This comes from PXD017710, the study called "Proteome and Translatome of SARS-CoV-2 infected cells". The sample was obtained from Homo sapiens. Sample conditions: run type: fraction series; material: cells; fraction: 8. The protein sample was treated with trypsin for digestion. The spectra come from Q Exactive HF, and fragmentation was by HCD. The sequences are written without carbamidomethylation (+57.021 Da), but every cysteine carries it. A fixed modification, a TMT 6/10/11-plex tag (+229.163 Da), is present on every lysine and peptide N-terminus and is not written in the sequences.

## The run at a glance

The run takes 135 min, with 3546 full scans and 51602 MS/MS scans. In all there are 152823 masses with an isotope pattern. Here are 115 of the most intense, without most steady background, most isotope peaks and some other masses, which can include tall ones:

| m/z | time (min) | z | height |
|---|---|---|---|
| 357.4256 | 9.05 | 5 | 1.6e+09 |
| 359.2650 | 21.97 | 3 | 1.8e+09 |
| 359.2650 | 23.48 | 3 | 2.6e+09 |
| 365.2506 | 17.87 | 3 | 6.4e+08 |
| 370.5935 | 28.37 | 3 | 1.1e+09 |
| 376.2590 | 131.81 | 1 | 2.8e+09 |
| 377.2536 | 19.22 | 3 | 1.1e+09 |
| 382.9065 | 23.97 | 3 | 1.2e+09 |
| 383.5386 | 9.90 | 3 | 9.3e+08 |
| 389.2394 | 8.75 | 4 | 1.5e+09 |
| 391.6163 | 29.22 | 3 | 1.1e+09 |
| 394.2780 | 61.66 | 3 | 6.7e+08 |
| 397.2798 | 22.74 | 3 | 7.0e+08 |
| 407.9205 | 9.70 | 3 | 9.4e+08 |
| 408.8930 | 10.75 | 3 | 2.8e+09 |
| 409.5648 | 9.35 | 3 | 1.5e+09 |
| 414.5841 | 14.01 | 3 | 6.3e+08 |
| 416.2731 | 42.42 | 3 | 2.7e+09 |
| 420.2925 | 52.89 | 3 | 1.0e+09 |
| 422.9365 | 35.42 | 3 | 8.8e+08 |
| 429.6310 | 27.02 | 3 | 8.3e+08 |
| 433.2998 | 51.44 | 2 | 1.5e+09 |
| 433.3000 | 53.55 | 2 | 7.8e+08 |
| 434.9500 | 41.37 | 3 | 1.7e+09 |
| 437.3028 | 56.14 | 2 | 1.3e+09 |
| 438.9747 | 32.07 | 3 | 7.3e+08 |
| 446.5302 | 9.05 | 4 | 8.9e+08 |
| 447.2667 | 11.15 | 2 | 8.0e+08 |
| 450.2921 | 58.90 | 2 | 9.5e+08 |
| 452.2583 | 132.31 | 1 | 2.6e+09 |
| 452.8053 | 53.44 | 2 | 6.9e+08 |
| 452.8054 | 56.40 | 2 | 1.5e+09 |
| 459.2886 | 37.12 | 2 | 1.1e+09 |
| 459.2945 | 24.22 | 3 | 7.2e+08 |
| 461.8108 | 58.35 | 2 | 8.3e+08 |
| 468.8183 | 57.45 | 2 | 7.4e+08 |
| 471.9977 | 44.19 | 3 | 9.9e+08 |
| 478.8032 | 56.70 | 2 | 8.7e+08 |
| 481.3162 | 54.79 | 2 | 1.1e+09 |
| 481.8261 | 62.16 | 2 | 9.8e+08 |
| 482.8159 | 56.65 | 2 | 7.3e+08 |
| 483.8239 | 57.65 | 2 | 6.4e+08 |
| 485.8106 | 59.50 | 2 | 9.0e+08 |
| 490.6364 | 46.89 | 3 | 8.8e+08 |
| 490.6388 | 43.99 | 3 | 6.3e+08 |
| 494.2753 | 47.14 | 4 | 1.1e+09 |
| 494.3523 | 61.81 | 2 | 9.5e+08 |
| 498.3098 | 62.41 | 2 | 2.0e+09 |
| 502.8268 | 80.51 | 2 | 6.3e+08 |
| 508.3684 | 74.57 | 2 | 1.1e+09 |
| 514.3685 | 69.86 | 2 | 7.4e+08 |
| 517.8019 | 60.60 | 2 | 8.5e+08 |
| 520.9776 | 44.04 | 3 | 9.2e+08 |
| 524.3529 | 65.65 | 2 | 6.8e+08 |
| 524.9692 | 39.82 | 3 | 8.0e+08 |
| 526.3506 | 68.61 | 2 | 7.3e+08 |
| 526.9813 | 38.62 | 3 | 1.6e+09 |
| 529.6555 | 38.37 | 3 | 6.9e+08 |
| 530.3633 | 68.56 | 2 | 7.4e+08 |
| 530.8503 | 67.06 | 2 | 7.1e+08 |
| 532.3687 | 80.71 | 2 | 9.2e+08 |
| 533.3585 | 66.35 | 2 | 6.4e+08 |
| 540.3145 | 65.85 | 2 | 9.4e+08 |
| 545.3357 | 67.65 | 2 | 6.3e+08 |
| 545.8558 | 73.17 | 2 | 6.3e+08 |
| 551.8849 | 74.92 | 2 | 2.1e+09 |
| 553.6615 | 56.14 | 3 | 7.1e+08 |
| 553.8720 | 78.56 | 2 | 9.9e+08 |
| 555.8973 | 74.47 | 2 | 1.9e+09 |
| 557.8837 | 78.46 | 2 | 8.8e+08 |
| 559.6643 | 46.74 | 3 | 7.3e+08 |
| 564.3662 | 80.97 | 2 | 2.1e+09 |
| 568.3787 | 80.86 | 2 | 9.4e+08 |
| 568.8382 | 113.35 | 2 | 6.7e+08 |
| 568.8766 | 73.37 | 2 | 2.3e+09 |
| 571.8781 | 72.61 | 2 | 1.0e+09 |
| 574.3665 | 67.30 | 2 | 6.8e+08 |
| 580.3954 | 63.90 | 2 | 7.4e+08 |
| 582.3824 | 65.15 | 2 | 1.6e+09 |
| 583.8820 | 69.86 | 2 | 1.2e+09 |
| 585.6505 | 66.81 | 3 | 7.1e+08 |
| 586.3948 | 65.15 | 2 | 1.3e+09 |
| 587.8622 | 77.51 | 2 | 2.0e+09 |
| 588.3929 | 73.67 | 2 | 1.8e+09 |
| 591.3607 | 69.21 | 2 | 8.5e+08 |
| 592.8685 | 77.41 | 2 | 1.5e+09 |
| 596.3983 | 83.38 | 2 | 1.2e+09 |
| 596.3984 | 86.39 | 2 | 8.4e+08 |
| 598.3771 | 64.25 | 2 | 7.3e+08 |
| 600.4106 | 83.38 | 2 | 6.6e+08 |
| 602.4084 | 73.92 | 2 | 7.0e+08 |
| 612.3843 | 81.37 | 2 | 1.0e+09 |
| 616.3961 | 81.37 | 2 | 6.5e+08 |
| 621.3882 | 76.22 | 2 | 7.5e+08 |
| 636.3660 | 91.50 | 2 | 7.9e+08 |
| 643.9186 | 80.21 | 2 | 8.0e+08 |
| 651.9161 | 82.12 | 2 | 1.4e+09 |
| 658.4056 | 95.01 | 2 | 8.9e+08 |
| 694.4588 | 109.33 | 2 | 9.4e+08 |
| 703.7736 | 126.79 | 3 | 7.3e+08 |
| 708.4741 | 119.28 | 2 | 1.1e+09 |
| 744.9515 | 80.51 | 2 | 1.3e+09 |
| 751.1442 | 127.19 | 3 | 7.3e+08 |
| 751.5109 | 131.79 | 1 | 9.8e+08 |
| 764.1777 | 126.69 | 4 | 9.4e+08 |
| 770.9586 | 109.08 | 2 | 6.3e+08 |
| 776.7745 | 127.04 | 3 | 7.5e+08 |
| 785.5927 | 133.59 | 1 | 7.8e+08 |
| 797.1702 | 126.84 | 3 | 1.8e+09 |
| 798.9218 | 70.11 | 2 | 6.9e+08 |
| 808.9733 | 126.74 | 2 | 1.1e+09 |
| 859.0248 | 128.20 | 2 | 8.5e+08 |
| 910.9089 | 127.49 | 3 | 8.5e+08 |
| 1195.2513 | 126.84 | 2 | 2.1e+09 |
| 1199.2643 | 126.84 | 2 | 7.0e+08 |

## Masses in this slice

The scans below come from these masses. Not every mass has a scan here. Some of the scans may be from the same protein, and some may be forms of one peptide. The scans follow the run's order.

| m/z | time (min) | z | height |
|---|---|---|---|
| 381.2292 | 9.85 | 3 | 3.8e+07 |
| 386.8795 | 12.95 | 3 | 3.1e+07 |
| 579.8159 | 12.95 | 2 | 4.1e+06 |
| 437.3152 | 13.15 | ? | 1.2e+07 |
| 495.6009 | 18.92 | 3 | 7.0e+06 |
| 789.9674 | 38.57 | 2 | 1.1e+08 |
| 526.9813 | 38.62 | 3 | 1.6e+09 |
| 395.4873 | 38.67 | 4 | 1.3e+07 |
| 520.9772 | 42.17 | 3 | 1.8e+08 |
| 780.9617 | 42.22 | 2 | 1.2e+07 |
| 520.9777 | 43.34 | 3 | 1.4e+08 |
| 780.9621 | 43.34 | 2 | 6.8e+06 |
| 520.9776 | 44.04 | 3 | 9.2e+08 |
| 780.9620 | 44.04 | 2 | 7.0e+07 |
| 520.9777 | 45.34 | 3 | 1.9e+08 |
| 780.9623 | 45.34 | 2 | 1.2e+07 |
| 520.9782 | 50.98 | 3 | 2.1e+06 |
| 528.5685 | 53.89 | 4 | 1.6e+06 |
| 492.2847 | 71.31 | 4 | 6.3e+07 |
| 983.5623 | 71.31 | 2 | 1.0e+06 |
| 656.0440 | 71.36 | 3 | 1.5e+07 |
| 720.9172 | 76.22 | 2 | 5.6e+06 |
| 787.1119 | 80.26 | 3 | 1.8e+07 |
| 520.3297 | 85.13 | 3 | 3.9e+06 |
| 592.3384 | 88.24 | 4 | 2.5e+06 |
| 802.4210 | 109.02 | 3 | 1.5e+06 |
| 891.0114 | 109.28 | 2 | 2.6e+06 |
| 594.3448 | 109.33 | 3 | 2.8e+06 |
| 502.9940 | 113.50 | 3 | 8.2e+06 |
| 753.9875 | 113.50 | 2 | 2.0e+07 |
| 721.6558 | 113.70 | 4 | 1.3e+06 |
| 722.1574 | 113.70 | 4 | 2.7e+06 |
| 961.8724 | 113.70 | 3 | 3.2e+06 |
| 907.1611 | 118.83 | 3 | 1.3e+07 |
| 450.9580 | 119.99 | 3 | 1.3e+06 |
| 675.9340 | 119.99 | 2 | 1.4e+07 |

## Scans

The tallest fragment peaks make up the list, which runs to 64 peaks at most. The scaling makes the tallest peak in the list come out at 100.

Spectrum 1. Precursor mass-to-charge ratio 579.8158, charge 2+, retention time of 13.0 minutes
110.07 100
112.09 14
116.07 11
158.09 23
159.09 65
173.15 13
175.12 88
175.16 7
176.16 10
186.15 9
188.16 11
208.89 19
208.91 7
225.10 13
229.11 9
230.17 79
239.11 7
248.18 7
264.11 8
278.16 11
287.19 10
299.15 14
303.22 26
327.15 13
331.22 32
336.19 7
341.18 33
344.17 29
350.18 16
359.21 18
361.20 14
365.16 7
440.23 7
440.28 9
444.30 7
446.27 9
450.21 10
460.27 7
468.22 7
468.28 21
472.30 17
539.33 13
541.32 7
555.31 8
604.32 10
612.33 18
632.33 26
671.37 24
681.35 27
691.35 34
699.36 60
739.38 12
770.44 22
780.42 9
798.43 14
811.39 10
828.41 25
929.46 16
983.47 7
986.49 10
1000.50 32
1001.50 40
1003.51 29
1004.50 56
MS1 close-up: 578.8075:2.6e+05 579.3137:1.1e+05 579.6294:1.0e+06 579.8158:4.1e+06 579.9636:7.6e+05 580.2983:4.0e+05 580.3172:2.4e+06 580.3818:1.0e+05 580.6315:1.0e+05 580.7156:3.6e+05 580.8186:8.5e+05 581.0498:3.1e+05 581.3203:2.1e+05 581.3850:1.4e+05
Sequence: THSGSVWR
Assignment confidence: 0.99
Protein: Nucleoporin SEH1 (SEH1L, Q96EE3)
Annotated peaks: 110.07 immonium H; 112.09 immonium R-17; 158.09 y(1)-17; 159.09 immonium W; 175.12 y(1); 225.10 internal HS; 230.17 intact tag; 303.22 a(1); 331.22 b(1); 341.18 b(5)-18^2; 344.17 y(2)-17; 350.18 b(5)^2; 361.20 y(2); 440.28 a(2); 460.27 y(3); 468.28 b(2); 555.31 b(3); 604.32 y(5); 612.33 b(4); 671.37 a(5); 681.35 b(5)-18; 691.35 y(6); 699.36 b(5); 770.44 a(6); 780.42 b(6)-18; 798.43 b(6); 811.39 y(7)-17; 828.41 y(7)

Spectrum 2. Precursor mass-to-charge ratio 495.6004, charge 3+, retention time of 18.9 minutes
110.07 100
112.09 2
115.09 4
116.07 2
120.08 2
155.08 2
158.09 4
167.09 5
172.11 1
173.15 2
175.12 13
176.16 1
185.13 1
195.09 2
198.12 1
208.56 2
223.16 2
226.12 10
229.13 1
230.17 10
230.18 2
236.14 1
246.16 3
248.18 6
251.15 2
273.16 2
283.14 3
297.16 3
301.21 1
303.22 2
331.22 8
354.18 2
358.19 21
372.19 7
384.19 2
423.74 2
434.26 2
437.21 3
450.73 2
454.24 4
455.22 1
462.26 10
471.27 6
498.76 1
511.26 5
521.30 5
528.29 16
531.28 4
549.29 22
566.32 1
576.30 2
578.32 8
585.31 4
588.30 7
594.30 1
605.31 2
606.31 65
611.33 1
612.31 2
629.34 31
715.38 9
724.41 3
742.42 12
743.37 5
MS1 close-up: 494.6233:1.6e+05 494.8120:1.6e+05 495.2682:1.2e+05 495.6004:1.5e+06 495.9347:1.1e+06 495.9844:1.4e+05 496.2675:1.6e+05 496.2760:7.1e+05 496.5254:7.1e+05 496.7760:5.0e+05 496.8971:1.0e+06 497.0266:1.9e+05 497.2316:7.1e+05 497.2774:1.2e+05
Sequence: TMSGHLTGPQAR
Assignment confidence: 0.99
Protein: Intersectin-1 (ITSN1, Q15811)
Annotated peaks: 110.07 immonium H; 112.09 immonium R-17; 155.08 internal GP; 158.09 y(1)-17; 167.09 internal GH-28; 175.12 y(1); 195.09 internal GH; 198.12 internal PQ-28; 223.16 internal HL-28; 226.12 internal PQ; 229.13 y(2)-17; 230.17 intact tag; 236.14 y(4)^2; 246.16 y(2); 251.15 internal HL; 283.14 internal GPQ; 297.16 internal PQA; 303.22 a(1); 331.22 b(1); 354.18 internal GPQA; 372.19 b(5)^2; 384.19 internal TGPQ; 434.26 a(2); 454.24 y(4)-17; 462.26 b(2); 471.27 y(4); 498.76 b(8)-18^2; 511.26 y(5)-17; 521.30 a(3); 528.29 y(5); 531.28 b(3)-18; 549.29 b(3); 578.32 a(4); 588.30 b(4)-18; 606.31 b(4); 611.33 y(6)-18; 612.31 y(6)-17; 629.34 y(6); 715.38 a(5); 724.41 y(7)-18; 742.42 y(7); 743.37 b(5)

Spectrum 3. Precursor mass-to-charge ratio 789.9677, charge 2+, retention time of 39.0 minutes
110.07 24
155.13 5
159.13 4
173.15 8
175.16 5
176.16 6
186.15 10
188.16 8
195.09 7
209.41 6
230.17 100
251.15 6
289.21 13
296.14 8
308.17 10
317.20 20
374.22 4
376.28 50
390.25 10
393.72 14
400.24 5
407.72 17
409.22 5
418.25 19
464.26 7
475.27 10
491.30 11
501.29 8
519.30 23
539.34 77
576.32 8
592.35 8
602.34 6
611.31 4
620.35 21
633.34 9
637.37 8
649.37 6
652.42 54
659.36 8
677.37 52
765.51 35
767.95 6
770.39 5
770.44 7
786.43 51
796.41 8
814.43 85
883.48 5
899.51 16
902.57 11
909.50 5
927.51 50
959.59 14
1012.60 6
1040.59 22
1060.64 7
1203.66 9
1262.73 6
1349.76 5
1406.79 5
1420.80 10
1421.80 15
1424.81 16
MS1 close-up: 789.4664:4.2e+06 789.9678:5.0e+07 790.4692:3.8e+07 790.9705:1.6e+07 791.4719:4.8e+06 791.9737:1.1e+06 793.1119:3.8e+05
Sequence: STTTGHLIYK
Assignment confidence: 0.99
Protein: Elongation factor 1-alpha 1 (EEF1A1, P68104) (or a close relative)
Annotated peaks: 110.07 immonium H; 195.09 internal GH; 230.17 intact tag; 251.15 internal HL; 289.21 a(1); 296.14 internal TGH; 308.17 internal GHL; 317.20 b(1); 376.28 y(1); 390.25 a(2); 400.24 b(2)-18; 407.72 b(6)^2; 409.22 internal TGHL; 418.25 b(2); 464.26 b(7)^2; 491.30 a(3); 501.29 b(3)-18; 519.30 b(3); 539.34 y(2); 592.35 a(4); 602.34 b(9)^2; 620.35 b(4); 649.37 a(5); 652.42 y(3); 659.36 b(5)-18; 677.37 b(5); 765.51 y(4); 786.43 a(6); 796.41 b(6)-18; 814.43 b(6); 899.51 a(7); 902.57 y(5); 909.50 b(7)-18; 927.51 b(7); 959.59 y(6); 1012.60 a(8); 1040.59 b(8); 1060.64 y(7); 1203.66 b(9); 1262.73 y(9)

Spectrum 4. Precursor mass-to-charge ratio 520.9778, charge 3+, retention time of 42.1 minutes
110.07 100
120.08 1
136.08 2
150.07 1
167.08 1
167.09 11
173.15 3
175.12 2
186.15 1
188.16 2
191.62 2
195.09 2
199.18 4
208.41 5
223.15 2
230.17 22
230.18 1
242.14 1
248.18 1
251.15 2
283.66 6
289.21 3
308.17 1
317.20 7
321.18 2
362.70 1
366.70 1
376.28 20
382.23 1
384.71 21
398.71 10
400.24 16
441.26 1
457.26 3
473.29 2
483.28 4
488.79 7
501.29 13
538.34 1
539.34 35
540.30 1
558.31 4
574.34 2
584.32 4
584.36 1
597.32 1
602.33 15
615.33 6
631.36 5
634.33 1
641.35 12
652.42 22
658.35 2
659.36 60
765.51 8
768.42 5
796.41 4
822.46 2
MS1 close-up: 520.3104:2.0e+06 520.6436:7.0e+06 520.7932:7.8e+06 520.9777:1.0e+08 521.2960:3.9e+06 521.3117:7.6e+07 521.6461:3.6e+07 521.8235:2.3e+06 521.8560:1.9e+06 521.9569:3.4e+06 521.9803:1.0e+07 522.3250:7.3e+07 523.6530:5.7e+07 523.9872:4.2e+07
Relative to scan 3, the neutral mass is about 18.01 Da lighter. The peaks in common include that scan's b(1), y(1), y(2), y(3) and y(4). Shifted by that mass: scan 3's b(2) to 400.24, b(3) to 501.29, b(4) to 602.33, b(5) to 659.36, b(6) to 796.41.
Sequence: ST(-18.01)TTGHLIYK
Assignment confidence: 0.75
Other possibilities: S(-18.01)TTTGHLIYK (0.10)
The peaks do not settle the modification site.
Protein: Elongation factor 1-alpha 1 (EEF1A1, P68104) (or a close relative)
Annotated peaks, taking the likeliest candidate: 110.07 immonium H; 136.08 immonium Y; 167.09 internal GH-28; 195.09 internal GH; 223.15 internal HL-28; 230.17 intact tag; 251.15 internal HL; 289.21 a(1); 308.17 internal GHL; 317.20 b(1); 376.28 y(1); 382.23 b(2)-18; 398.71 b(6)^2; 400.24 b(2); 473.29 a(3); 483.28 b(3)-18; 501.29 b(3); 539.34 y(2); 574.34 a(4); 584.32 b(4)-18; 602.33 b(4); 631.36 a(5); 641.35 b(5)-18; 652.42 y(3); 659.36 b(5); 765.51 y(4); 768.42 a(6); 796.41 b(6)

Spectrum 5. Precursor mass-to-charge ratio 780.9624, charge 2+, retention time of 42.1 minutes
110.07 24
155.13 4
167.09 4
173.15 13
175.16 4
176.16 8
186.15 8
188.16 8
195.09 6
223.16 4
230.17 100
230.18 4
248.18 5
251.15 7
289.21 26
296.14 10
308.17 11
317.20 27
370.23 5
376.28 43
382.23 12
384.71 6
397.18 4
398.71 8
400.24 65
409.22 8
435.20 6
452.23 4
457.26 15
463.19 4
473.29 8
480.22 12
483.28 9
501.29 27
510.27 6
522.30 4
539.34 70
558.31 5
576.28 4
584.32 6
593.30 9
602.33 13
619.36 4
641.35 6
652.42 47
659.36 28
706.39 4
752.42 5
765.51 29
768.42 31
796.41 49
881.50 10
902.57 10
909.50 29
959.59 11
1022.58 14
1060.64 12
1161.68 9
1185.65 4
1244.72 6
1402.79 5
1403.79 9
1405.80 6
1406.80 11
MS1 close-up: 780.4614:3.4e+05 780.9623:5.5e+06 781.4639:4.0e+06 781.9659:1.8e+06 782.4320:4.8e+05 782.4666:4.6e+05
Compared with scan 3, this peptide measures about 18.01 Da lighter. Recurring here: scan 3's b(1), y(1), y(2), y(3), y(4), y(5), y(6) and y(7). Shifted by that mass: scan 3's b(2) to 400.24, b(3) to 501.29, b(4) to 602.33, b(5) to 659.36, b(6) to 796.41.
Sequence: ST(-18.01)TTGHLIYK
Assignment confidence: 0.90
Protein: Elongation factor 1-alpha 1 (EEF1A1, P68104) (or a close relative)
Annotated peaks: 110.07 immonium H; 167.09 internal GH-28; 195.09 internal GH; 223.16 internal HL-28; 230.17 intact tag; 251.15 internal HL; 289.21 a(1); 296.14 internal TGH; 308.17 internal GHL; 317.20 b(1); 376.28 y(1); 382.23 b(2)-18; 397.18 internal TTGH; 398.71 b(6)^2; 400.24 b(2); 409.22 internal TGHL; 473.29 a(3); 483.28 b(3)-18; 501.29 b(3); 539.34 y(2); 584.32 b(4)-18; 602.33 b(4); 641.35 b(5)-18; 652.42 y(3); 659.36 b(5); 765.51 y(4); 768.42 a(6); 796.41 b(6); 881.50 a(7); 902.57 y(5); 909.50 b(7); 959.59 y(6); 1022.58 b(8); 1060.64 y(7); 1161.68 y(8); 1185.65 b(9); 1244.72 y(9)

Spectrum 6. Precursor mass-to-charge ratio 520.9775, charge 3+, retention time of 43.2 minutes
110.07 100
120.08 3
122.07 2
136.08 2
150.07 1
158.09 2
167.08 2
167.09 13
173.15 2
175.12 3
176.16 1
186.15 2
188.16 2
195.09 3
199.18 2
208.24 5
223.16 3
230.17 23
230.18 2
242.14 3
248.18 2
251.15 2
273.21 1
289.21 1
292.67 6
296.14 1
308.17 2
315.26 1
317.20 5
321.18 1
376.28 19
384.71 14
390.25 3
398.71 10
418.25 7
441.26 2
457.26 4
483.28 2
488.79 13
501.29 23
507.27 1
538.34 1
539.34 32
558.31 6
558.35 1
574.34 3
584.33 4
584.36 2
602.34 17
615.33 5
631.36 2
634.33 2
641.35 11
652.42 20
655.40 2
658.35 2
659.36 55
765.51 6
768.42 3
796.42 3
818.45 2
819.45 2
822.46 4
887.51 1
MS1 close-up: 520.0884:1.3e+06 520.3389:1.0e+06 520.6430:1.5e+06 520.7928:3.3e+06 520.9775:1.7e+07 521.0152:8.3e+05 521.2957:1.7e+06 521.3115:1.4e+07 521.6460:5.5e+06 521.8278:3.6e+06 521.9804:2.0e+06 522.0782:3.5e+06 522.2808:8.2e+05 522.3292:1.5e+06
The same neutral mass as scan 5, in a different charge state. A modification may sit on another residue here, which would move the fragments between the two sites. Shared peaks include scan 5's b(4), b(5), b(6), b(6)^2, y(1), y(2), y(3) and y(4).
Sequence: STT(-18.01)TGHLIYK
Assignment confidence: 0.80
Protein: Elongation factor 1-alpha 1 (EEF1A1, P68104) (or a close relative), if the peptide is right
Annotated peaks: 110.07 immonium H; 136.08 immonium Y; 167.09 internal GH-28; 195.09 internal GH; 223.16 internal HL-28; 230.17 intact tag; 251.15 internal HL; 289.21 a(1); 296.14 internal TGH; 308.17 internal GHL; 317.20 b(1); 376.28 y(1); 390.25 a(2); 398.71 b(6)^2; 418.25 b(2); 483.28 b(3)-18; 501.29 b(3); 539.34 y(2); 574.34 a(4); 584.33 b(4)-18; 602.34 b(4); 631.36 a(5); 641.35 b(5)-18; 652.42 y(3); 659.36 b(5); 765.51 y(4); 768.42 a(6); 796.42 b(6)

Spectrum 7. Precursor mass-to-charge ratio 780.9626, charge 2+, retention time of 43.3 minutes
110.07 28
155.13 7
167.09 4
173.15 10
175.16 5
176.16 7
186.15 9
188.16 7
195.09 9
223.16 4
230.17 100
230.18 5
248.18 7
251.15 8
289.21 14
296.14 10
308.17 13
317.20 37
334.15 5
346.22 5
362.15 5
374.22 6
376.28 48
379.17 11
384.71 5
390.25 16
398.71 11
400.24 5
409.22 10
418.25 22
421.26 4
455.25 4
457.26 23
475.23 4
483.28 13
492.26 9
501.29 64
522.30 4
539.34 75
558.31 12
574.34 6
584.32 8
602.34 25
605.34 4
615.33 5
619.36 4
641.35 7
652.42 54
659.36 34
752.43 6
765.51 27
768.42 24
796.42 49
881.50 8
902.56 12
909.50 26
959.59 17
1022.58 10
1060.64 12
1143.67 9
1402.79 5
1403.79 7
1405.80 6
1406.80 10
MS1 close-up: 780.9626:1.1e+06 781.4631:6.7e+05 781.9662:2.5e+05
The same precursor as scan 5. A modification may sit on another residue here, which would move the fragments between the two sites. Recurring here: scan 5's b(8), y(1), y(2), y(3), y(4), y(5), y(6) and y(7).
Sequence: STT(-18.01)TGHLIYK
Assignment confidence: 0.90
Protein: Elongation factor 1-alpha 1 (EEF1A1, P68104) (or a close relative)
Annotated peaks: 110.07 immonium H; 167.09 internal GH-28; 195.09 internal GH; 223.16 internal HL-28; 230.17 intact tag; 251.15 internal HL; 289.21 a(1); 296.14 internal TGH; 308.17 internal GHL; 317.20 b(1); 376.28 y(1); 379.17 internal T(-18.01)TGH; 390.25 a(2); 398.71 b(6)^2; 400.24 b(2)-18; 409.22 internal TGHL; 418.25 b(2); 421.26 internal GHLI; 455.25 b(7)^2; 483.28 b(3)-18; 501.29 b(3); 539.34 y(2); 574.34 a(4); 584.32 b(4)-18; 602.34 b(4); 641.35 b(5)-18; 652.42 y(3); 659.36 b(5); 765.51 y(4); 768.42 a(6); 796.42 b(6); 881.50 a(7); 902.56 y(5); 909.50 b(7); 959.59 y(6); 1022.58 b(8); 1060.64 y(7); 1143.67 y(8)

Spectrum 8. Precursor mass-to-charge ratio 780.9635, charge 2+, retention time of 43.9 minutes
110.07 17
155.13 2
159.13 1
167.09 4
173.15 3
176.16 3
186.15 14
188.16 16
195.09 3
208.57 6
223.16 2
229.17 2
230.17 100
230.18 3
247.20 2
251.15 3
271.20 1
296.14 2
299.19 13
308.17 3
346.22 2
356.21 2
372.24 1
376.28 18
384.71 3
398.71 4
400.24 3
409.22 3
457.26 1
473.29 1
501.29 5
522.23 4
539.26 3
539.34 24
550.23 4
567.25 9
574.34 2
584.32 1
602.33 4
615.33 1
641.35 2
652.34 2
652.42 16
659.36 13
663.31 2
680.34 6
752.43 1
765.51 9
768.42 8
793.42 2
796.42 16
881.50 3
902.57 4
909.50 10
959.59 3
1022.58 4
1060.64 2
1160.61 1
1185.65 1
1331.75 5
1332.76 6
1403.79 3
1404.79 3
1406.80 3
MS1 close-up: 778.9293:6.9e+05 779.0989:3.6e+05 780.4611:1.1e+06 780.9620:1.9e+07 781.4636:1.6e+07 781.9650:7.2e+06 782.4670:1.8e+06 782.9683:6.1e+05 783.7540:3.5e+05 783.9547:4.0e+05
The same precursor as scan 7. A modification may sit on another residue here, which would move the fragments between the two sites. Recurring here: scan 7's b(8), y(1), y(2), y(3), y(4), y(5), y(6) and y(7).
Sequence: S(-18.01)TTTGHLIYK
Assignment confidence: 0.85
Protein: Elongation factor 1-alpha 1 (EEF1A1, P68104) (or a close relative)
Annotated peaks: 110.07 immonium H; 167.09 internal GH-28; 195.09 internal GH; 223.16 internal HL-28; 230.17 intact tag; 251.15 internal HL; 271.20 a(1); 296.14 internal TGH; 299.19 b(1); 308.17 internal GHL; 372.24 a(2); 376.28 y(1); 398.71 b(6)^2; 400.24 b(2); 409.22 internal TGHL; 473.29 a(3); 501.29 b(3); 539.34 y(2); 574.34 a(4); 584.32 b(4)-18; 602.33 b(4); 641.35 b(5)-18; 652.42 y(3); 659.36 b(5); 765.51 y(4); 768.42 a(6); 796.42 b(6); 881.50 a(7); 902.57 y(5); 909.50 b(7); 959.59 y(6); 1022.58 b(8); 1060.64 y(7); 1185.65 b(9)

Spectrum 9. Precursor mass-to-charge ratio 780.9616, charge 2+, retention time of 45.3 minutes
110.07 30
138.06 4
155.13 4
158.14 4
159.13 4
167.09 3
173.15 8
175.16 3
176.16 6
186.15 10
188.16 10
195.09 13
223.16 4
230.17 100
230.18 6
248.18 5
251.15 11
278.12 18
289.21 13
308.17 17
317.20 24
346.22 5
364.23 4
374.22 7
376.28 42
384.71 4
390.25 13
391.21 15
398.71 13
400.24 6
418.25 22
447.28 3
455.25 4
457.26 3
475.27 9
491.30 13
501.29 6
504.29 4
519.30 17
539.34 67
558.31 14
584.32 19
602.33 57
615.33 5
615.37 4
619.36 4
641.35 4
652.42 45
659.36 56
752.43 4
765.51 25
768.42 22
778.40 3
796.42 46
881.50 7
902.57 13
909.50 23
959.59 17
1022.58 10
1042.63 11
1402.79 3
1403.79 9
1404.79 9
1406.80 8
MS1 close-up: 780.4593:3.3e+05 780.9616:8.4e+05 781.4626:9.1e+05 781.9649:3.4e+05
The same precursor as scan 5, but 3 min later. A modification may sit on another residue here, which would move the fragments between the two sites. Recurring here: scan 5's b(7), b(8), y(1), y(2), y(3), y(4), y(5) and y(6).
Sequence: STTT(-18.01)GHLIYK
Assignment confidence: 0.90
Protein: Elongation factor 1-alpha 1 (EEF1A1, P68104) (or a close relative)
Annotated peaks: 110.07 immonium H; 167.09 internal GH-28; 195.09 internal GH; 223.16 internal HL-28; 230.17 intact tag; 251.15 internal HL; 278.12 internal T(-18.01)GH; 289.21 a(1); 308.17 internal GHL; 317.20 b(1); 364.23 internal HLI; 376.28 y(1); 390.25 a(2); 391.21 internal T(-18.01)GHL; 398.71 b(6)^2; 400.24 b(2)-18; 418.25 b(2); 455.25 b(7)^2; 491.30 a(3); 501.29 b(3)-18; 519.30 b(3); 539.34 y(2); 584.32 b(4)-18; 602.33 b(4); 641.35 b(5)-18; 652.42 y(3); 659.36 b(5); 765.51 y(4); 768.42 a(6); 778.40 b(6)-18; 796.42 b(6); 881.50 a(7); 902.57 y(5); 909.50 b(7); 959.59 y(6); 1022.58 b(8); 1042.63 y(7)

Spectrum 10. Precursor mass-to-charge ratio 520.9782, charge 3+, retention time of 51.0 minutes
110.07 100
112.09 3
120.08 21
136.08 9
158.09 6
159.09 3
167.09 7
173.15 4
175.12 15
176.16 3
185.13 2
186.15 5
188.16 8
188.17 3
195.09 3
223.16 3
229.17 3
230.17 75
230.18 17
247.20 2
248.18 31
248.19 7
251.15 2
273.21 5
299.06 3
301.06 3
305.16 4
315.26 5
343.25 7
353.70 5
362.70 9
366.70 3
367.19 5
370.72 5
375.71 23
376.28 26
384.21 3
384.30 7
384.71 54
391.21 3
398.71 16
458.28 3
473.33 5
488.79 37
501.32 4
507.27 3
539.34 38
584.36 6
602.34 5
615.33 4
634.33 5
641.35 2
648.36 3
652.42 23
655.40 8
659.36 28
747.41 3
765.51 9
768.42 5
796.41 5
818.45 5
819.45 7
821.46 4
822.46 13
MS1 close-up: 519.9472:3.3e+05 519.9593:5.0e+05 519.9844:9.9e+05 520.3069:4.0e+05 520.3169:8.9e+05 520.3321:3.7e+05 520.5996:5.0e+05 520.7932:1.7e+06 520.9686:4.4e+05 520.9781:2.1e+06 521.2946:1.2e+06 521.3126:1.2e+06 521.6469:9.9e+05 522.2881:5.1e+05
Sequence: S(-18.01)TTTGHLIYK
Assignment confidence: 0.50
Other possibilities: ST(-18.01)TTGHLIYK (0.15); STT(-18.01)TGHLIYK (0.15); STTT(-18.01)GHLIYK (0.10)
The peaks do not settle the modification site.
Protein: Elongation factor 1-alpha 1 (EEF1A1, P68104) (or a close relative)
Annotated peaks, taking the likeliest candidate: 110.07 immonium H; 136.08 immonium Y; 230.17 intact tag; 376.28 y(1); 398.71 b(6)^2; 539.34 y(2); 602.34 b(4); 641.35 b(5)-18; 652.42 y(3); 659.36 b(5); 765.51 y(4); 768.42 a(6); 796.41 b(6)

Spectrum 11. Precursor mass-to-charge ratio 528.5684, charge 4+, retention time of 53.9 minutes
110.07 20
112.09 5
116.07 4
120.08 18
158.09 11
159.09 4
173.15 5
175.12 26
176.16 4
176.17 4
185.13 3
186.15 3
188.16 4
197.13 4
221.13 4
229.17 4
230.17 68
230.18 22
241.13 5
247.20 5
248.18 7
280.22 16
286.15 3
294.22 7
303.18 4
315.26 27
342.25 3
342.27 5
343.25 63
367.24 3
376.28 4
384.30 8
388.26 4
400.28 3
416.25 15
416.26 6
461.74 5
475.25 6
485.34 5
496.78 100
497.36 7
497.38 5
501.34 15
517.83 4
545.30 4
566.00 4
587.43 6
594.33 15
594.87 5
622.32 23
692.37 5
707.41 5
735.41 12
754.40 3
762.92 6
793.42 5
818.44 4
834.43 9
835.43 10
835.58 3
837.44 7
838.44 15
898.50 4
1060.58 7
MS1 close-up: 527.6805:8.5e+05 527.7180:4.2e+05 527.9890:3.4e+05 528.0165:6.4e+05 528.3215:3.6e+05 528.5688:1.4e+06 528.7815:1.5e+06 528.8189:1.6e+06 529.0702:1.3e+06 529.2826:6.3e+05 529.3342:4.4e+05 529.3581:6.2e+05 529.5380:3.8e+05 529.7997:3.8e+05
Sequence: KPPNRPGITFEIGAR
Assignment confidence: 0.99
Protein: PHD finger protein 20-like protein 1 (PHF20L1, A8MW92)
Annotated peaks: 112.09 immonium R-17; 120.08 immonium F; 158.09 y(1)-17; 175.12 y(1); 230.17 intact tag; 286.15 y(3)-17; 294.22 b(1)^2; 303.18 y(3); 416.26 y(4); 517.83 b(5)-17^2; 545.30 y(5); 566.00 b(11)^3; 587.43 b(1); 594.87 b(7)-17^2; 692.37 y(6); 754.40 y(14)-17^2; 762.92 y(14)^2; 793.42 y(7); 1060.58 y(10)

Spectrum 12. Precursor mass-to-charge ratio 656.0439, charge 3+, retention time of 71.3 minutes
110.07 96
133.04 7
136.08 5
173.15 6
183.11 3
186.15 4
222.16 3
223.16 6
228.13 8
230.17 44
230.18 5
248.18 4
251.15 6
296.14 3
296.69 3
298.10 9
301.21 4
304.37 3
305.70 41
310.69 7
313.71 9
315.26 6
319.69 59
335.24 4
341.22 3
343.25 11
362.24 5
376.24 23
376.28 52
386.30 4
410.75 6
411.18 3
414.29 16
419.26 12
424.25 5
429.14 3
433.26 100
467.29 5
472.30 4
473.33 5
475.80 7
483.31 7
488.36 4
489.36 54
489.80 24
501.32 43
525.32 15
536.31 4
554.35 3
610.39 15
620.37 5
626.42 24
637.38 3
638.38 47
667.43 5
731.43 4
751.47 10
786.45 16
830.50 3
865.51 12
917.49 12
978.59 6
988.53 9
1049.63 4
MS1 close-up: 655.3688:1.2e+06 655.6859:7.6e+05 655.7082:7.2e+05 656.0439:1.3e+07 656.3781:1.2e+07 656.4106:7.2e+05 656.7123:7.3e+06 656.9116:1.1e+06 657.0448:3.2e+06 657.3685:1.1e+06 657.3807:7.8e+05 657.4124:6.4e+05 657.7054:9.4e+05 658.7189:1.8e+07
Sequence: LASHLNLAMCHLK
Assignment confidence: 0.99
Protein: Peptidyl-prolyl cis-trans isomerase FKBP4 (FKBP4, Q02790)
Annotated peaks: 110.07 immonium H; 133.04 immonium C(cam); 223.16 internal HL-28; 228.13 internal LN; 230.17 intact tag; 251.15 internal HL; 296.14 internal ASH; 298.10 internal CH; 310.69 b(4)-18^2; 313.71 y(3)^2; 315.26 a(1); 319.69 b(4)^2; 341.22 internal LNL; 343.25 b(1); 376.24 b(5)^2; 376.28 y(1); 386.30 a(2); 411.18 internal CHL; 414.29 b(2); 424.25 b(6)-18^2; 429.14 internal MCH; 433.26 b(6)^2; 473.33 a(3); 483.31 b(3)-18; 489.36 y(2); 489.80 b(7)^2; 501.32 b(3); 525.32 b(8)^2; 610.39 a(4); 620.37 b(4)-18; 626.42 y(3); 638.38 b(4); 751.47 b(5); 786.45 y(4); 865.51 b(6); 917.49 y(5); 978.59 b(7); 988.53 y(6); 1049.63 b(8)

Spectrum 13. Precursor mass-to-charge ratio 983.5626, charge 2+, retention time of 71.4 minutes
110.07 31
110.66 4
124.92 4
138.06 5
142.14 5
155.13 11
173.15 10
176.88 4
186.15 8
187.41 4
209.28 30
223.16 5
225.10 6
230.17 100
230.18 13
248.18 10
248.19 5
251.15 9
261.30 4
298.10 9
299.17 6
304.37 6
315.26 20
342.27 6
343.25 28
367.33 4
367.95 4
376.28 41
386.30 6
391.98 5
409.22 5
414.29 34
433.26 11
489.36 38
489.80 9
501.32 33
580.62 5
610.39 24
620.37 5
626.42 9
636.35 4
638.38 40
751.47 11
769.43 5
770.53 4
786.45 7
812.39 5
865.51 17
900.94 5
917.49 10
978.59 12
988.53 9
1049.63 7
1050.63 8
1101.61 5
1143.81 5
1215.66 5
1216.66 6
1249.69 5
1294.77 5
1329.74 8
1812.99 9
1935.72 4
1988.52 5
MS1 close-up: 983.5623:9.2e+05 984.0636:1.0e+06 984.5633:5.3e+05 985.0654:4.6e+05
Same neutral mass as scan 12, at another charge and at about the same time. The peaks in common include that scan's b(7)^2, b(8), y(1), y(2), y(3), y(4), y(5) and y(6).
Sequence: LASHLNLAMCHLK
Assignment confidence: 0.99
Protein: Peptidyl-prolyl cis-trans isomerase FKBP4 (FKBP4, Q02790)
Annotated peaks: 110.07 immonium H; 223.16 internal HL-28; 225.10 internal SH; 230.17 intact tag; 251.15 internal HL; 298.10 internal CH; 299.17 internal NLA; 315.26 a(1); 343.25 b(1); 376.28 y(1); 386.30 a(2); 409.22 internal ASHL; 414.29 b(2); 433.26 b(6)^2; 489.36 y(2); 489.80 b(7)^2; 501.32 b(3); 610.39 a(4); 620.37 b(4)-18; 626.42 y(3); 638.38 b(4); 751.47 b(5); 769.43 y(4)-17; 786.45 y(4); 865.51 b(6); 917.49 y(5); 978.59 b(7); 988.53 y(6); 1049.63 b(8); 1050.63 b(8) isotope; 1101.61 y(7); 1215.66 y(8); 1216.66 y(8) isotope

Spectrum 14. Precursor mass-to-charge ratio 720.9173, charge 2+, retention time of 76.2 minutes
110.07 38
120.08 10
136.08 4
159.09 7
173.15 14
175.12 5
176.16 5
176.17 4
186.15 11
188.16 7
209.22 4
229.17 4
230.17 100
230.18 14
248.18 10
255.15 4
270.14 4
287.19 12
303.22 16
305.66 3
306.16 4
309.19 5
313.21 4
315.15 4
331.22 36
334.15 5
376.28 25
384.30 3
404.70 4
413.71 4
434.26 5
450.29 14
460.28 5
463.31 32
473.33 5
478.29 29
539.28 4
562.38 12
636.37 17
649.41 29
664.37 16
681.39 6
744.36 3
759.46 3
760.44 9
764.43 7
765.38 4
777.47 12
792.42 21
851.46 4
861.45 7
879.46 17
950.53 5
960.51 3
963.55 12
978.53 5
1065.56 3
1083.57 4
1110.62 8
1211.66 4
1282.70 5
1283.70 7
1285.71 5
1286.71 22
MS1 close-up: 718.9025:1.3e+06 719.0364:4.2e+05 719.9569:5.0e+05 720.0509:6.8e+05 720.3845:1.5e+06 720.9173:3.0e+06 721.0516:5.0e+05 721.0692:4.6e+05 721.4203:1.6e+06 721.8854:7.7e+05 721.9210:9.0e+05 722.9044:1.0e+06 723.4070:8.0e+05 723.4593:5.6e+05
Sequence: TFWQSVSK
Assignment confidence: 0.99
Protein: F-box only protein 4 (FBXO4, Q9UKT5)
Annotated peaks: 120.08 immonium F; 159.09 immonium W; 230.17 intact tag; 303.22 a(1); 306.16 internal FW-28; 315.15 internal WQ; 331.22 b(1); 334.15 internal FW; 376.28 y(1); 450.29 a(2); 460.28 b(2)-18; 463.31 y(2); 478.29 b(2); 562.38 y(3); 636.37 a(3); 649.41 y(4); 664.37 b(3); 759.46 y(5)-18; 760.44 y(5)-17; 764.43 a(4); 777.47 y(5); 792.42 b(4); 851.46 a(5); 861.45 b(5)-18; 879.46 b(5); 950.53 a(6); 960.51 b(6)-18; 963.55 y(6); 978.53 b(6); 1065.56 b(7); 1110.62 y(7)

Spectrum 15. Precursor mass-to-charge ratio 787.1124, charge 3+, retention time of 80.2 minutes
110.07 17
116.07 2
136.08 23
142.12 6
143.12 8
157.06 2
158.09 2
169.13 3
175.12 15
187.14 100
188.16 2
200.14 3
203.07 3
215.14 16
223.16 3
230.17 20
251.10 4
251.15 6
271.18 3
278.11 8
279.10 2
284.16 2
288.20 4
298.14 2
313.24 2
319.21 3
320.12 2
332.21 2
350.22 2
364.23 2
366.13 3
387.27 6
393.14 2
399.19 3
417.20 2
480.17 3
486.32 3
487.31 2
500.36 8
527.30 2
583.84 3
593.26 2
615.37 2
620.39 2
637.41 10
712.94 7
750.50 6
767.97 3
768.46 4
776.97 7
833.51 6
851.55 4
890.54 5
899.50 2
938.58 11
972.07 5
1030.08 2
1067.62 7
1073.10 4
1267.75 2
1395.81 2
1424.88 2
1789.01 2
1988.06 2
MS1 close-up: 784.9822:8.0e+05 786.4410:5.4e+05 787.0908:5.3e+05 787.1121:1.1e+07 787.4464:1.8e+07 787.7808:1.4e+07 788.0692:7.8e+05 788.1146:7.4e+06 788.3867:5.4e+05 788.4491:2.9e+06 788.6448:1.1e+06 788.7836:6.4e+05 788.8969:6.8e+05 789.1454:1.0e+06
Sequence: unidentified

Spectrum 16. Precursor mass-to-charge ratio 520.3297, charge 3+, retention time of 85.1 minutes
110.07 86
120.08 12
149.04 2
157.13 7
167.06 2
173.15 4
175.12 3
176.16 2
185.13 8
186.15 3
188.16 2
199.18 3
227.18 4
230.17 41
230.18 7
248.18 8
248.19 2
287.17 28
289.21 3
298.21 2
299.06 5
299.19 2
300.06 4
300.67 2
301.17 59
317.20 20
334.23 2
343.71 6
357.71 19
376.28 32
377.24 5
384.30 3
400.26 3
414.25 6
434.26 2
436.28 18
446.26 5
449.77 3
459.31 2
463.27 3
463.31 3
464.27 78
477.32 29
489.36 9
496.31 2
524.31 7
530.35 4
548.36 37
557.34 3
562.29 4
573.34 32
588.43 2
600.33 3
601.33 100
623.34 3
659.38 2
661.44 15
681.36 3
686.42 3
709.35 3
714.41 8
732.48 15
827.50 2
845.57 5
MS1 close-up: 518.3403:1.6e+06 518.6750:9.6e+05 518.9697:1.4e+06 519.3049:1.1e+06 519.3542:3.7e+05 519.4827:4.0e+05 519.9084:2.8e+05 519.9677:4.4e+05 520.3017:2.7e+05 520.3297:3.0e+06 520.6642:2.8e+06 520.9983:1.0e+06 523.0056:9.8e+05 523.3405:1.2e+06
Sequence: SFHILAIATK
Assignment confidence: 0.99
Protein: Nucleoporin SEH1 (SEH1L, Q96EE3)
Annotated peaks: 110.07 immonium H; 120.08 immonium F; 157.13 internal LA-28; 185.13 internal LA; 199.18 internal IL-28; 227.18 internal IL; 230.17 intact tag; 289.21 a(1); 298.21 internal ILA; 301.17 b(3)^2; 317.20 b(1); 357.71 b(4)^2; 376.28 y(1); 414.25 b(5)^2; 436.28 a(2); 446.26 b(2)-18; 449.77 b(6)^2; 459.31 y(2)-18; 464.27 b(2); 477.32 y(2); 530.35 y(3)-18; 548.36 y(3); 573.34 a(3); 601.33 b(3); 661.44 y(4); 686.42 a(4); 714.41 b(4); 732.48 y(5); 827.50 b(5); 845.57 y(6)

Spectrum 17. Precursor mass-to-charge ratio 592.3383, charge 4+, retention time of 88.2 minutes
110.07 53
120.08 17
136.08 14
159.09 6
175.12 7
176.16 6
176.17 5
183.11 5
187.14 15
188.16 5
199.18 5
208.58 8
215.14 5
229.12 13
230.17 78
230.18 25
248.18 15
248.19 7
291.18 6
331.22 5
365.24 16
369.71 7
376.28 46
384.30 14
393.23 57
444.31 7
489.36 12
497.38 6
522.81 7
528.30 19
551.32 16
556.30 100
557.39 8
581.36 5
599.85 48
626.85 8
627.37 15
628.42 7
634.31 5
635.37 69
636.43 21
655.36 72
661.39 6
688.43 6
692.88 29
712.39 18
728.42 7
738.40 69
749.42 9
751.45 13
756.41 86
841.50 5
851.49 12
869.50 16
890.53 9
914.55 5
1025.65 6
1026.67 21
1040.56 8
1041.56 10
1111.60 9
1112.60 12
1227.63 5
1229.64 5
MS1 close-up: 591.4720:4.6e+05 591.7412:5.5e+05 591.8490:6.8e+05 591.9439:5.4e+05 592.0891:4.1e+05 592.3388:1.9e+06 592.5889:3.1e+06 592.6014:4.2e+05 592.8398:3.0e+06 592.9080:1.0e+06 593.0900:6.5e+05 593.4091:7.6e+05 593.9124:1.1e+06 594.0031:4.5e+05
Sequence: YYVTIIDAPGHRDFIK
Assignment confidence: 0.99
Protein: Elongation factor 1-alpha 1 (EEF1A1, P68104) (or a close relative)
Annotated peaks: 110.07 immonium H; 120.08 immonium F; 136.08 immonium Y; 187.14 internal TI-28; 215.14 internal TI; 229.12 internal ID; 230.17 intact tag; 365.24 a(1); 376.28 y(1); 393.23 b(1); 489.36 y(2); 522.81 y(6)^2; 528.30 a(2); 551.32 y(7)^2; 556.30 b(2); 599.85 y(8)^2; 626.85 y(9)-17^2; 627.37 a(3); 635.37 y(9)^2; 636.43 y(3); 655.36 b(3); 692.88 y(10)^2; 728.42 a(4); 738.40 b(4)-18; 749.42 y(11)^2; 751.45 y(4); 756.41 b(4); 841.50 a(5); 851.49 b(5)-18; 869.50 b(5); 890.53 y(5)-17

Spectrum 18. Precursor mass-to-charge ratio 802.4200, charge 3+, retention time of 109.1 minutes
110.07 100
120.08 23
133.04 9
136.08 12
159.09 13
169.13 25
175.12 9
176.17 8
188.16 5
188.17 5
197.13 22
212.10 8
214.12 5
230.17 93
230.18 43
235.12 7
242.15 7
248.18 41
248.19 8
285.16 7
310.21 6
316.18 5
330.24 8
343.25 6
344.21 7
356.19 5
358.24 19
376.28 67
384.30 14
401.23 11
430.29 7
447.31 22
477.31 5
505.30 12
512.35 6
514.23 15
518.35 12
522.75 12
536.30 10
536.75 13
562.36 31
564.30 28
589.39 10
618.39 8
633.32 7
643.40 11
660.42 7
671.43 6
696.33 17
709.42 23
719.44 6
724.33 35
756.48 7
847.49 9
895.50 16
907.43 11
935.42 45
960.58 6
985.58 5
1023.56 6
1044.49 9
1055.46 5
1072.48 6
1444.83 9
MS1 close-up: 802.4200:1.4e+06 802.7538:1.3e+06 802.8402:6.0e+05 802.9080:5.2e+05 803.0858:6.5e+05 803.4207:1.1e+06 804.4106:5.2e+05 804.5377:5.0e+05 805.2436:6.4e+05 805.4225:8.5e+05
Sequence: NGYCPNHPVIQWFWK isolated at M+1
Assignment confidence: 0.99
Protein: E3 ubiquitin-protein ligase NEDD4-like (NEDD4L, Q96PU5)
Annotated peaks: 110.07 immonium H; 120.08 immonium F; 133.04 immonium C(cam); 136.08 immonium Y; 159.09 immonium W; 169.13 internal PV-28; 197.13 internal PV; 212.10 internal PN; 230.17 intact tag; 235.12 internal HP; 242.15 internal IQ; 310.21 internal PVI; 344.21 b(1); 376.28 y(1); 401.23 b(2); 536.30 a(3); 536.75 b(7)^2; 562.36 y(2); 564.30 b(3); 696.33 a(4); 709.42 y(3); 724.33 b(4); 895.50 y(4); 907.43 a(6); 935.42 b(6); 1023.56 y(5); 1044.49 a(7); 1055.46 b(7)-17; 1072.48 b(7)

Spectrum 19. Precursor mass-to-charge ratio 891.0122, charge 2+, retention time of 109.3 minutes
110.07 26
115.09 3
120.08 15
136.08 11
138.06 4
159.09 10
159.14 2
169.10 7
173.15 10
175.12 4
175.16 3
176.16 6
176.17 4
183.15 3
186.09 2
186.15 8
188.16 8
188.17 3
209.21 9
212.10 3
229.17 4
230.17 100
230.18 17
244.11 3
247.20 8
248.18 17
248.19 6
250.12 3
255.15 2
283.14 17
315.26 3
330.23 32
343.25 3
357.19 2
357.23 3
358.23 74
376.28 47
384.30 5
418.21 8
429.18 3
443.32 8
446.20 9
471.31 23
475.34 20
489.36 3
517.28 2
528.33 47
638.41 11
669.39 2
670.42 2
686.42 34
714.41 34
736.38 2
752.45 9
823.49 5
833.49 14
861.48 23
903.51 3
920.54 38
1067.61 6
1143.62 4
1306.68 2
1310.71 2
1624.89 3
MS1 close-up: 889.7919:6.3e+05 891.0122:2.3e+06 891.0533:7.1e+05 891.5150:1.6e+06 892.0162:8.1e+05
Sequence: QIGWFPANYVK
Assignment confidence: 0.99
Protein: Intersectin-1 (ITSN1, Q15811)
Annotated peaks: 120.08 immonium F; 136.08 immonium Y; 159.09 immonium W; 169.10 internal PA; 186.09 internal AN; 230.17 intact tag; 244.11 internal GW; 283.14 internal PAN; 330.23 a(1); 357.19 internal IGW; 358.23 b(1); 376.28 y(1); 443.32 a(2); 446.20 internal PANY; 471.31 b(2); 475.34 y(2); 528.33 b(3); 638.41 y(3); 686.42 a(4); 714.41 b(4); 752.45 y(4); 823.49 y(5); 833.49 a(5); 861.48 b(5); 903.51 y(6)-17; 920.54 y(6); 1067.61 y(7); 1143.62 b(8); 1306.68 b(9); 1310.71 y(9)

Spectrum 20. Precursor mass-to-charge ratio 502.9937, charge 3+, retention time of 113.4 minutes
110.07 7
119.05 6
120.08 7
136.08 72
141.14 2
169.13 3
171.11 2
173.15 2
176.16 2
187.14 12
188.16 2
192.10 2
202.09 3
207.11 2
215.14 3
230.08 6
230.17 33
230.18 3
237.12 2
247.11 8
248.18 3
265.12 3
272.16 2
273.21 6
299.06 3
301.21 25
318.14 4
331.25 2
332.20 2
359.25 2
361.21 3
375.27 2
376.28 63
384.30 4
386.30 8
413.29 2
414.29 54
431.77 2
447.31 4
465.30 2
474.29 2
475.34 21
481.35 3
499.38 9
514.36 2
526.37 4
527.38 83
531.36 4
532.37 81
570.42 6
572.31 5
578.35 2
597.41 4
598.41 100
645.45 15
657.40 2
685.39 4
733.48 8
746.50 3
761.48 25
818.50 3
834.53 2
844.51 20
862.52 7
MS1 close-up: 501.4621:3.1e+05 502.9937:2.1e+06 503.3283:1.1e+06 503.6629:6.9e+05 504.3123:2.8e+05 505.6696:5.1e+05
Sequence: ALLAYTLGVK
Assignment confidence: 0.99
Protein: Elongation factor 1-alpha 1 (EEF1A1, P68104) (or a close relative)
Annotated peaks: 136.08 immonium Y; 171.11 internal LG; 187.14 internal TL-28; 215.14 internal TL; 230.17 intact tag; 237.12 internal YT-28; 247.11 internal YT-18; 265.12 internal YT; 272.16 internal TLG; 273.21 a(1); 301.21 b(1); 359.25 y(1)-17; 376.28 y(1); 386.30 a(2); 414.29 b(2); 475.34 y(2); 499.38 a(3); 514.36 y(3)-18; 527.38 b(3); 532.37 y(3); 570.42 a(4); 598.41 b(4); 645.45 y(4); 733.48 a(5); 746.50 y(5); 761.48 b(5); 834.53 a(6); 844.51 b(6)-18; 862.52 b(6)

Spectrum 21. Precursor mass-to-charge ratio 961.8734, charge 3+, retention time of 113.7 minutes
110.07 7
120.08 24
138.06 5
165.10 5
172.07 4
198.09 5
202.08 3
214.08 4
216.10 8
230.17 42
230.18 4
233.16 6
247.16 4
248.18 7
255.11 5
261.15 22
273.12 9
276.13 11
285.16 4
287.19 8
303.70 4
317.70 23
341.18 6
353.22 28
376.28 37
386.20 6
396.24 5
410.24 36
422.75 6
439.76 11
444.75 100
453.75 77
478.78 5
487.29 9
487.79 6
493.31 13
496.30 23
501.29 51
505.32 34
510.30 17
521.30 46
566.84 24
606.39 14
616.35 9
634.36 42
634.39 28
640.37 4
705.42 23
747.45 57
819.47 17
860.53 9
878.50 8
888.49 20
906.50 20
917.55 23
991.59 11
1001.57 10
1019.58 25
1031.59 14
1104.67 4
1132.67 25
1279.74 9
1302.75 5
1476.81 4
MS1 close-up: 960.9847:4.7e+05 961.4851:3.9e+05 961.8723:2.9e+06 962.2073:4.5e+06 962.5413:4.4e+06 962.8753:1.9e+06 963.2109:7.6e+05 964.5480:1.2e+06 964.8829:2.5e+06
Sequence: GPHLANSILFQSSGLTNGIIEEK
Assignment confidence: 0.99
Protein: Guanine nucleotide-binding protein-like 3 (GNL3, Q9BVP2)
Annotated peaks: 110.07 immonium H; 120.08 immonium F; 172.07 internal NG; 198.09 internal QS-18; 202.08 internal NS; 216.10 internal QS; 230.17 intact tag; 255.11 internal ANS-18; 261.15 b(3)^2; 273.12 internal ANS; 276.13 internal FQ; 285.16 internal NGI; 287.19 b(1); 317.70 b(4)^2; 353.22 b(5)^2; 376.28 y(1); 386.20 internal LANS; 410.24 b(6)^2; 444.75 b(7)-18^2; 453.75 b(7)^2; 493.31 a(3); 501.29 b(8)-18^2; 505.32 y(2); 510.30 b(8)^2; 521.30 b(3); 566.84 b(9)^2; 606.39 a(4); 616.35 y(3)-18; 634.36 y(3); 634.39 b(4); 640.37 b(10)^2; 705.42 b(5); 747.45 y(4); 819.47 b(6); 860.53 y(5); 878.50 a(7); 888.49 b(7)-18; 906.50 b(7); 917.55 y(6); 991.59 a(8); 1001.57 b(8)-18; 1019.58 b(8); 1031.59 y(7); 1104.67 a(9); 1132.67 b(9); 1279.74 b(10); 1302.75 y(10); 1476.81 y(12)

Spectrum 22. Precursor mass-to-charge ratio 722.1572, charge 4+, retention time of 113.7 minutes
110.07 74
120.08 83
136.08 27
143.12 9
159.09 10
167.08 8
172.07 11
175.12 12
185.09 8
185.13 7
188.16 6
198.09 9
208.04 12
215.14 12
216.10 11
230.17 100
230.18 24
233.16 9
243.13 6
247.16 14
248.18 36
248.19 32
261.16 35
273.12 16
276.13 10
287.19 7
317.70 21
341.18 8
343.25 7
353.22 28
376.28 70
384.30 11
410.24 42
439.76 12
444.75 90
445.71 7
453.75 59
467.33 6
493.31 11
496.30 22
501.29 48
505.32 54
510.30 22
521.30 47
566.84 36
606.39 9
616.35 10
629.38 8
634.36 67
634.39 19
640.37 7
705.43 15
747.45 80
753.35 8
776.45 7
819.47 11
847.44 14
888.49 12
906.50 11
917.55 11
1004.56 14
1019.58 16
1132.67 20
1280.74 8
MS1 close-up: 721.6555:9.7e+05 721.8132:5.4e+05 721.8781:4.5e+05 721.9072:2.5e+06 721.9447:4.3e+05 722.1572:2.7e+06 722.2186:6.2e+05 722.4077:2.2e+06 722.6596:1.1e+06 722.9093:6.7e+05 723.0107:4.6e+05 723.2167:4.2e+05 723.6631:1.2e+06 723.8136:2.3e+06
Sequence: GPHLANSILFQSSGLTNGIIEEK isolated at M+2
Assignment confidence: 0.95
Protein: Guanine nucleotide-binding protein-like 3 (GNL3, Q9BVP2)
Annotated peaks: 110.07 immonium H; 120.08 immonium F; 172.07 internal NG; 185.13 internal LA; 198.09 internal QS-18; 215.14 internal LT; 216.10 internal QS; 230.17 intact tag; 243.13 internal IE; 261.16 b(3)^2; 273.12 internal ANS; 276.13 internal FQ; 287.19 b(1); 317.70 b(4)^2; 353.22 b(5)^2; 376.28 y(1); 410.24 b(6)^2; 444.75 b(7)-18^2; 453.75 b(7)^2; 493.31 a(3); 501.29 b(8)-18^2; 505.32 y(2); 510.30 b(8)^2; 521.30 b(3); 566.84 b(9)^2; 606.39 a(4); 616.35 y(3)-18; 634.36 y(3); 634.39 b(4); 640.37 b(10)^2; 705.43 b(5); 747.45 y(4); 819.47 b(6); 888.49 b(7)-18; 906.50 b(7); 917.55 y(6); 1019.58 b(8); 1132.67 b(9)

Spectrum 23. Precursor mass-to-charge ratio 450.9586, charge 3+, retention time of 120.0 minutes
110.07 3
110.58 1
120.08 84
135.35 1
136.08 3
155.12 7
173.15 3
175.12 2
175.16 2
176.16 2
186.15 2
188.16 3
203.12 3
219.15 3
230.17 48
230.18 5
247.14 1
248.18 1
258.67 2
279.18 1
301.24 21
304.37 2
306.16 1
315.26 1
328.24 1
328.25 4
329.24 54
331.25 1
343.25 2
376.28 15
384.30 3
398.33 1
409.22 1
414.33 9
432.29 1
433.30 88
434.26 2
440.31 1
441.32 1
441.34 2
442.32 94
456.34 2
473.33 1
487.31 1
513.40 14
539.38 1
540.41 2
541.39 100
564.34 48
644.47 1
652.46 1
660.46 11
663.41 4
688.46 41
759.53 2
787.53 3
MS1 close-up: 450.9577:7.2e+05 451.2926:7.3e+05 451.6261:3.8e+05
Sequence: VLVFVMGK
Assignment confidence: 0.99
Protein: Profilin-2 (PFN2, P35080)
Annotated peaks: 120.08 immonium F; 219.15 internal VF-28; 230.17 intact tag; 247.14 internal VF; 301.24 a(1); 329.24 b(1); 376.28 y(1); 414.33 a(2); 433.30 y(2); 442.32 b(2); 513.40 a(3); 541.39 b(3); 564.34 y(3); 660.46 a(4); 663.41 y(4); 688.46 b(4); 759.53 a(5); 787.53 b(5)

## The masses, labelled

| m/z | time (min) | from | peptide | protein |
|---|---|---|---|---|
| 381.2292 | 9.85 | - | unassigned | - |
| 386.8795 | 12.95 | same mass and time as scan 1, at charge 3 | THSGSVWR | SEH1L |
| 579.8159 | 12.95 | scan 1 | THSGSVWR | SEH1L |
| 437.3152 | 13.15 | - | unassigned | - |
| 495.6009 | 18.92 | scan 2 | TMSGHLTGPQAR | ITSN1 |
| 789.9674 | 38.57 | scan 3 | STTTGHLIYK | EEF1A1 (or a close relative) |
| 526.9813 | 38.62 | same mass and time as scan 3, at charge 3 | STTTGHLIYK | EEF1A1 (or a close relative) |
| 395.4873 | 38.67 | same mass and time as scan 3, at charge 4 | STTTGHLIYK | EEF1A1 (or a close relative) |
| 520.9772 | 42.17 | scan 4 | ST(-18.01)TTGHLIYK (site uncertain) | EEF1A1 (or a close relative) |
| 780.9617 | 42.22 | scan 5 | ST(-18.01)TTGHLIYK | EEF1A1 (or a close relative) |
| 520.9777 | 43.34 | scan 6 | STT(-18.01)TGHLIYK (uncertain) | EEF1A1 (or a close relative), if the peptide is right |
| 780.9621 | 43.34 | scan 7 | STT(-18.01)TGHLIYK | EEF1A1 (or a close relative) |
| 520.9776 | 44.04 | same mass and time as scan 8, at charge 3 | S(-18.01)TTTGHLIYK | EEF1A1 (or a close relative) |
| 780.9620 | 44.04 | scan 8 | S(-18.01)TTTGHLIYK | EEF1A1 (or a close relative) |
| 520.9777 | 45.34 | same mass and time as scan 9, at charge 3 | STTT(-18.01)GHLIYK | EEF1A1 (or a close relative) |
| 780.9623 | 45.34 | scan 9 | STTT(-18.01)GHLIYK | EEF1A1 (or a close relative) |
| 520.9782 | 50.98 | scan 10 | S(-18.01)TTTGHLIYK (site uncertain) | EEF1A1 (or a close relative) |
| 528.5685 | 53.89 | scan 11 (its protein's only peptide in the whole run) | KPPNRPGITFEIGAR | PHF20L1 (rests on one peptide) |
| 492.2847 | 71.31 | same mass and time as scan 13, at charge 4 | LASHLNLAMCHLK | FKBP4 |
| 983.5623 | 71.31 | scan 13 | LASHLNLAMCHLK | FKBP4 |
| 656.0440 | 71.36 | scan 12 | LASHLNLAMCHLK | FKBP4 |
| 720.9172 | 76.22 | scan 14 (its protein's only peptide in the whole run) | TFWQSVSK | FBXO4 (rests on one peptide) |
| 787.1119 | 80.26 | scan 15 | unassigned | - |
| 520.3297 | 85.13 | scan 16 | SFHILAIATK | SEH1L |
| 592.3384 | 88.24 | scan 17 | YYVTIIDAPGHRDFIK | EEF1A1 (or a close relative) |
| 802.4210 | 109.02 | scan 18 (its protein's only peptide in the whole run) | NGYCPNHPVIQWFWK isolated at M+1 | NEDD4L (rests on one peptide) |
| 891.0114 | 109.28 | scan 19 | QIGWFPANYVK | ITSN1 |
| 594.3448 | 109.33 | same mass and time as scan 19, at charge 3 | QIGWFPANYVK | ITSN1 |
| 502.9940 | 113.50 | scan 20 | ALLAYTLGVK | EEF1A1 (or a close relative) |
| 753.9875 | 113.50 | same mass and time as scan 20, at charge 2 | ALLAYTLGVK | EEF1A1 (or a close relative) |
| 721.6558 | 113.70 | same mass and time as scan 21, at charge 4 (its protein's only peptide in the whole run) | GPHLANSILFQSSGLTNGIIEEK | GNL3 (rests on one peptide) |
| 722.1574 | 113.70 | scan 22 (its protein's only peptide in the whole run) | GPHLANSILFQSSGLTNGIIEEK isolated at M+2 | GNL3 (rests on one peptide) |
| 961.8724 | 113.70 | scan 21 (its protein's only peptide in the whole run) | GPHLANSILFQSSGLTNGIIEEK | GNL3 (rests on one peptide) |
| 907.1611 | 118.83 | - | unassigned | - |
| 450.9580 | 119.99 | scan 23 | VLVFVMGK | PFN2 |
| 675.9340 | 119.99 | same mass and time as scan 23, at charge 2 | VLVFVMGK | PFN2 |

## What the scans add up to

- Scans 1 and 16: 2 peptides of Nucleoporin SEH1 (SEH1L, Q96EE3). These scans cover residues 55-62 and 234-243 of its 360 residues.
- Scans 2 and 19: 2 peptides of Intersectin-1 (ITSN1, Q15811). These scans cover residues 235-246 and 1124-1134 of its 1721 residues.
- Scans 3, 4, 5, 7, 8, 9, 10, 17 and 20: 3 peptides of Elongation factor 1-alpha 1 (EEF1A1, P68104). These scans cover residues 21-30, 85-100 and 137-146 of its 462 residues. Each could also come from a close relative. Scan 6 may belong here too.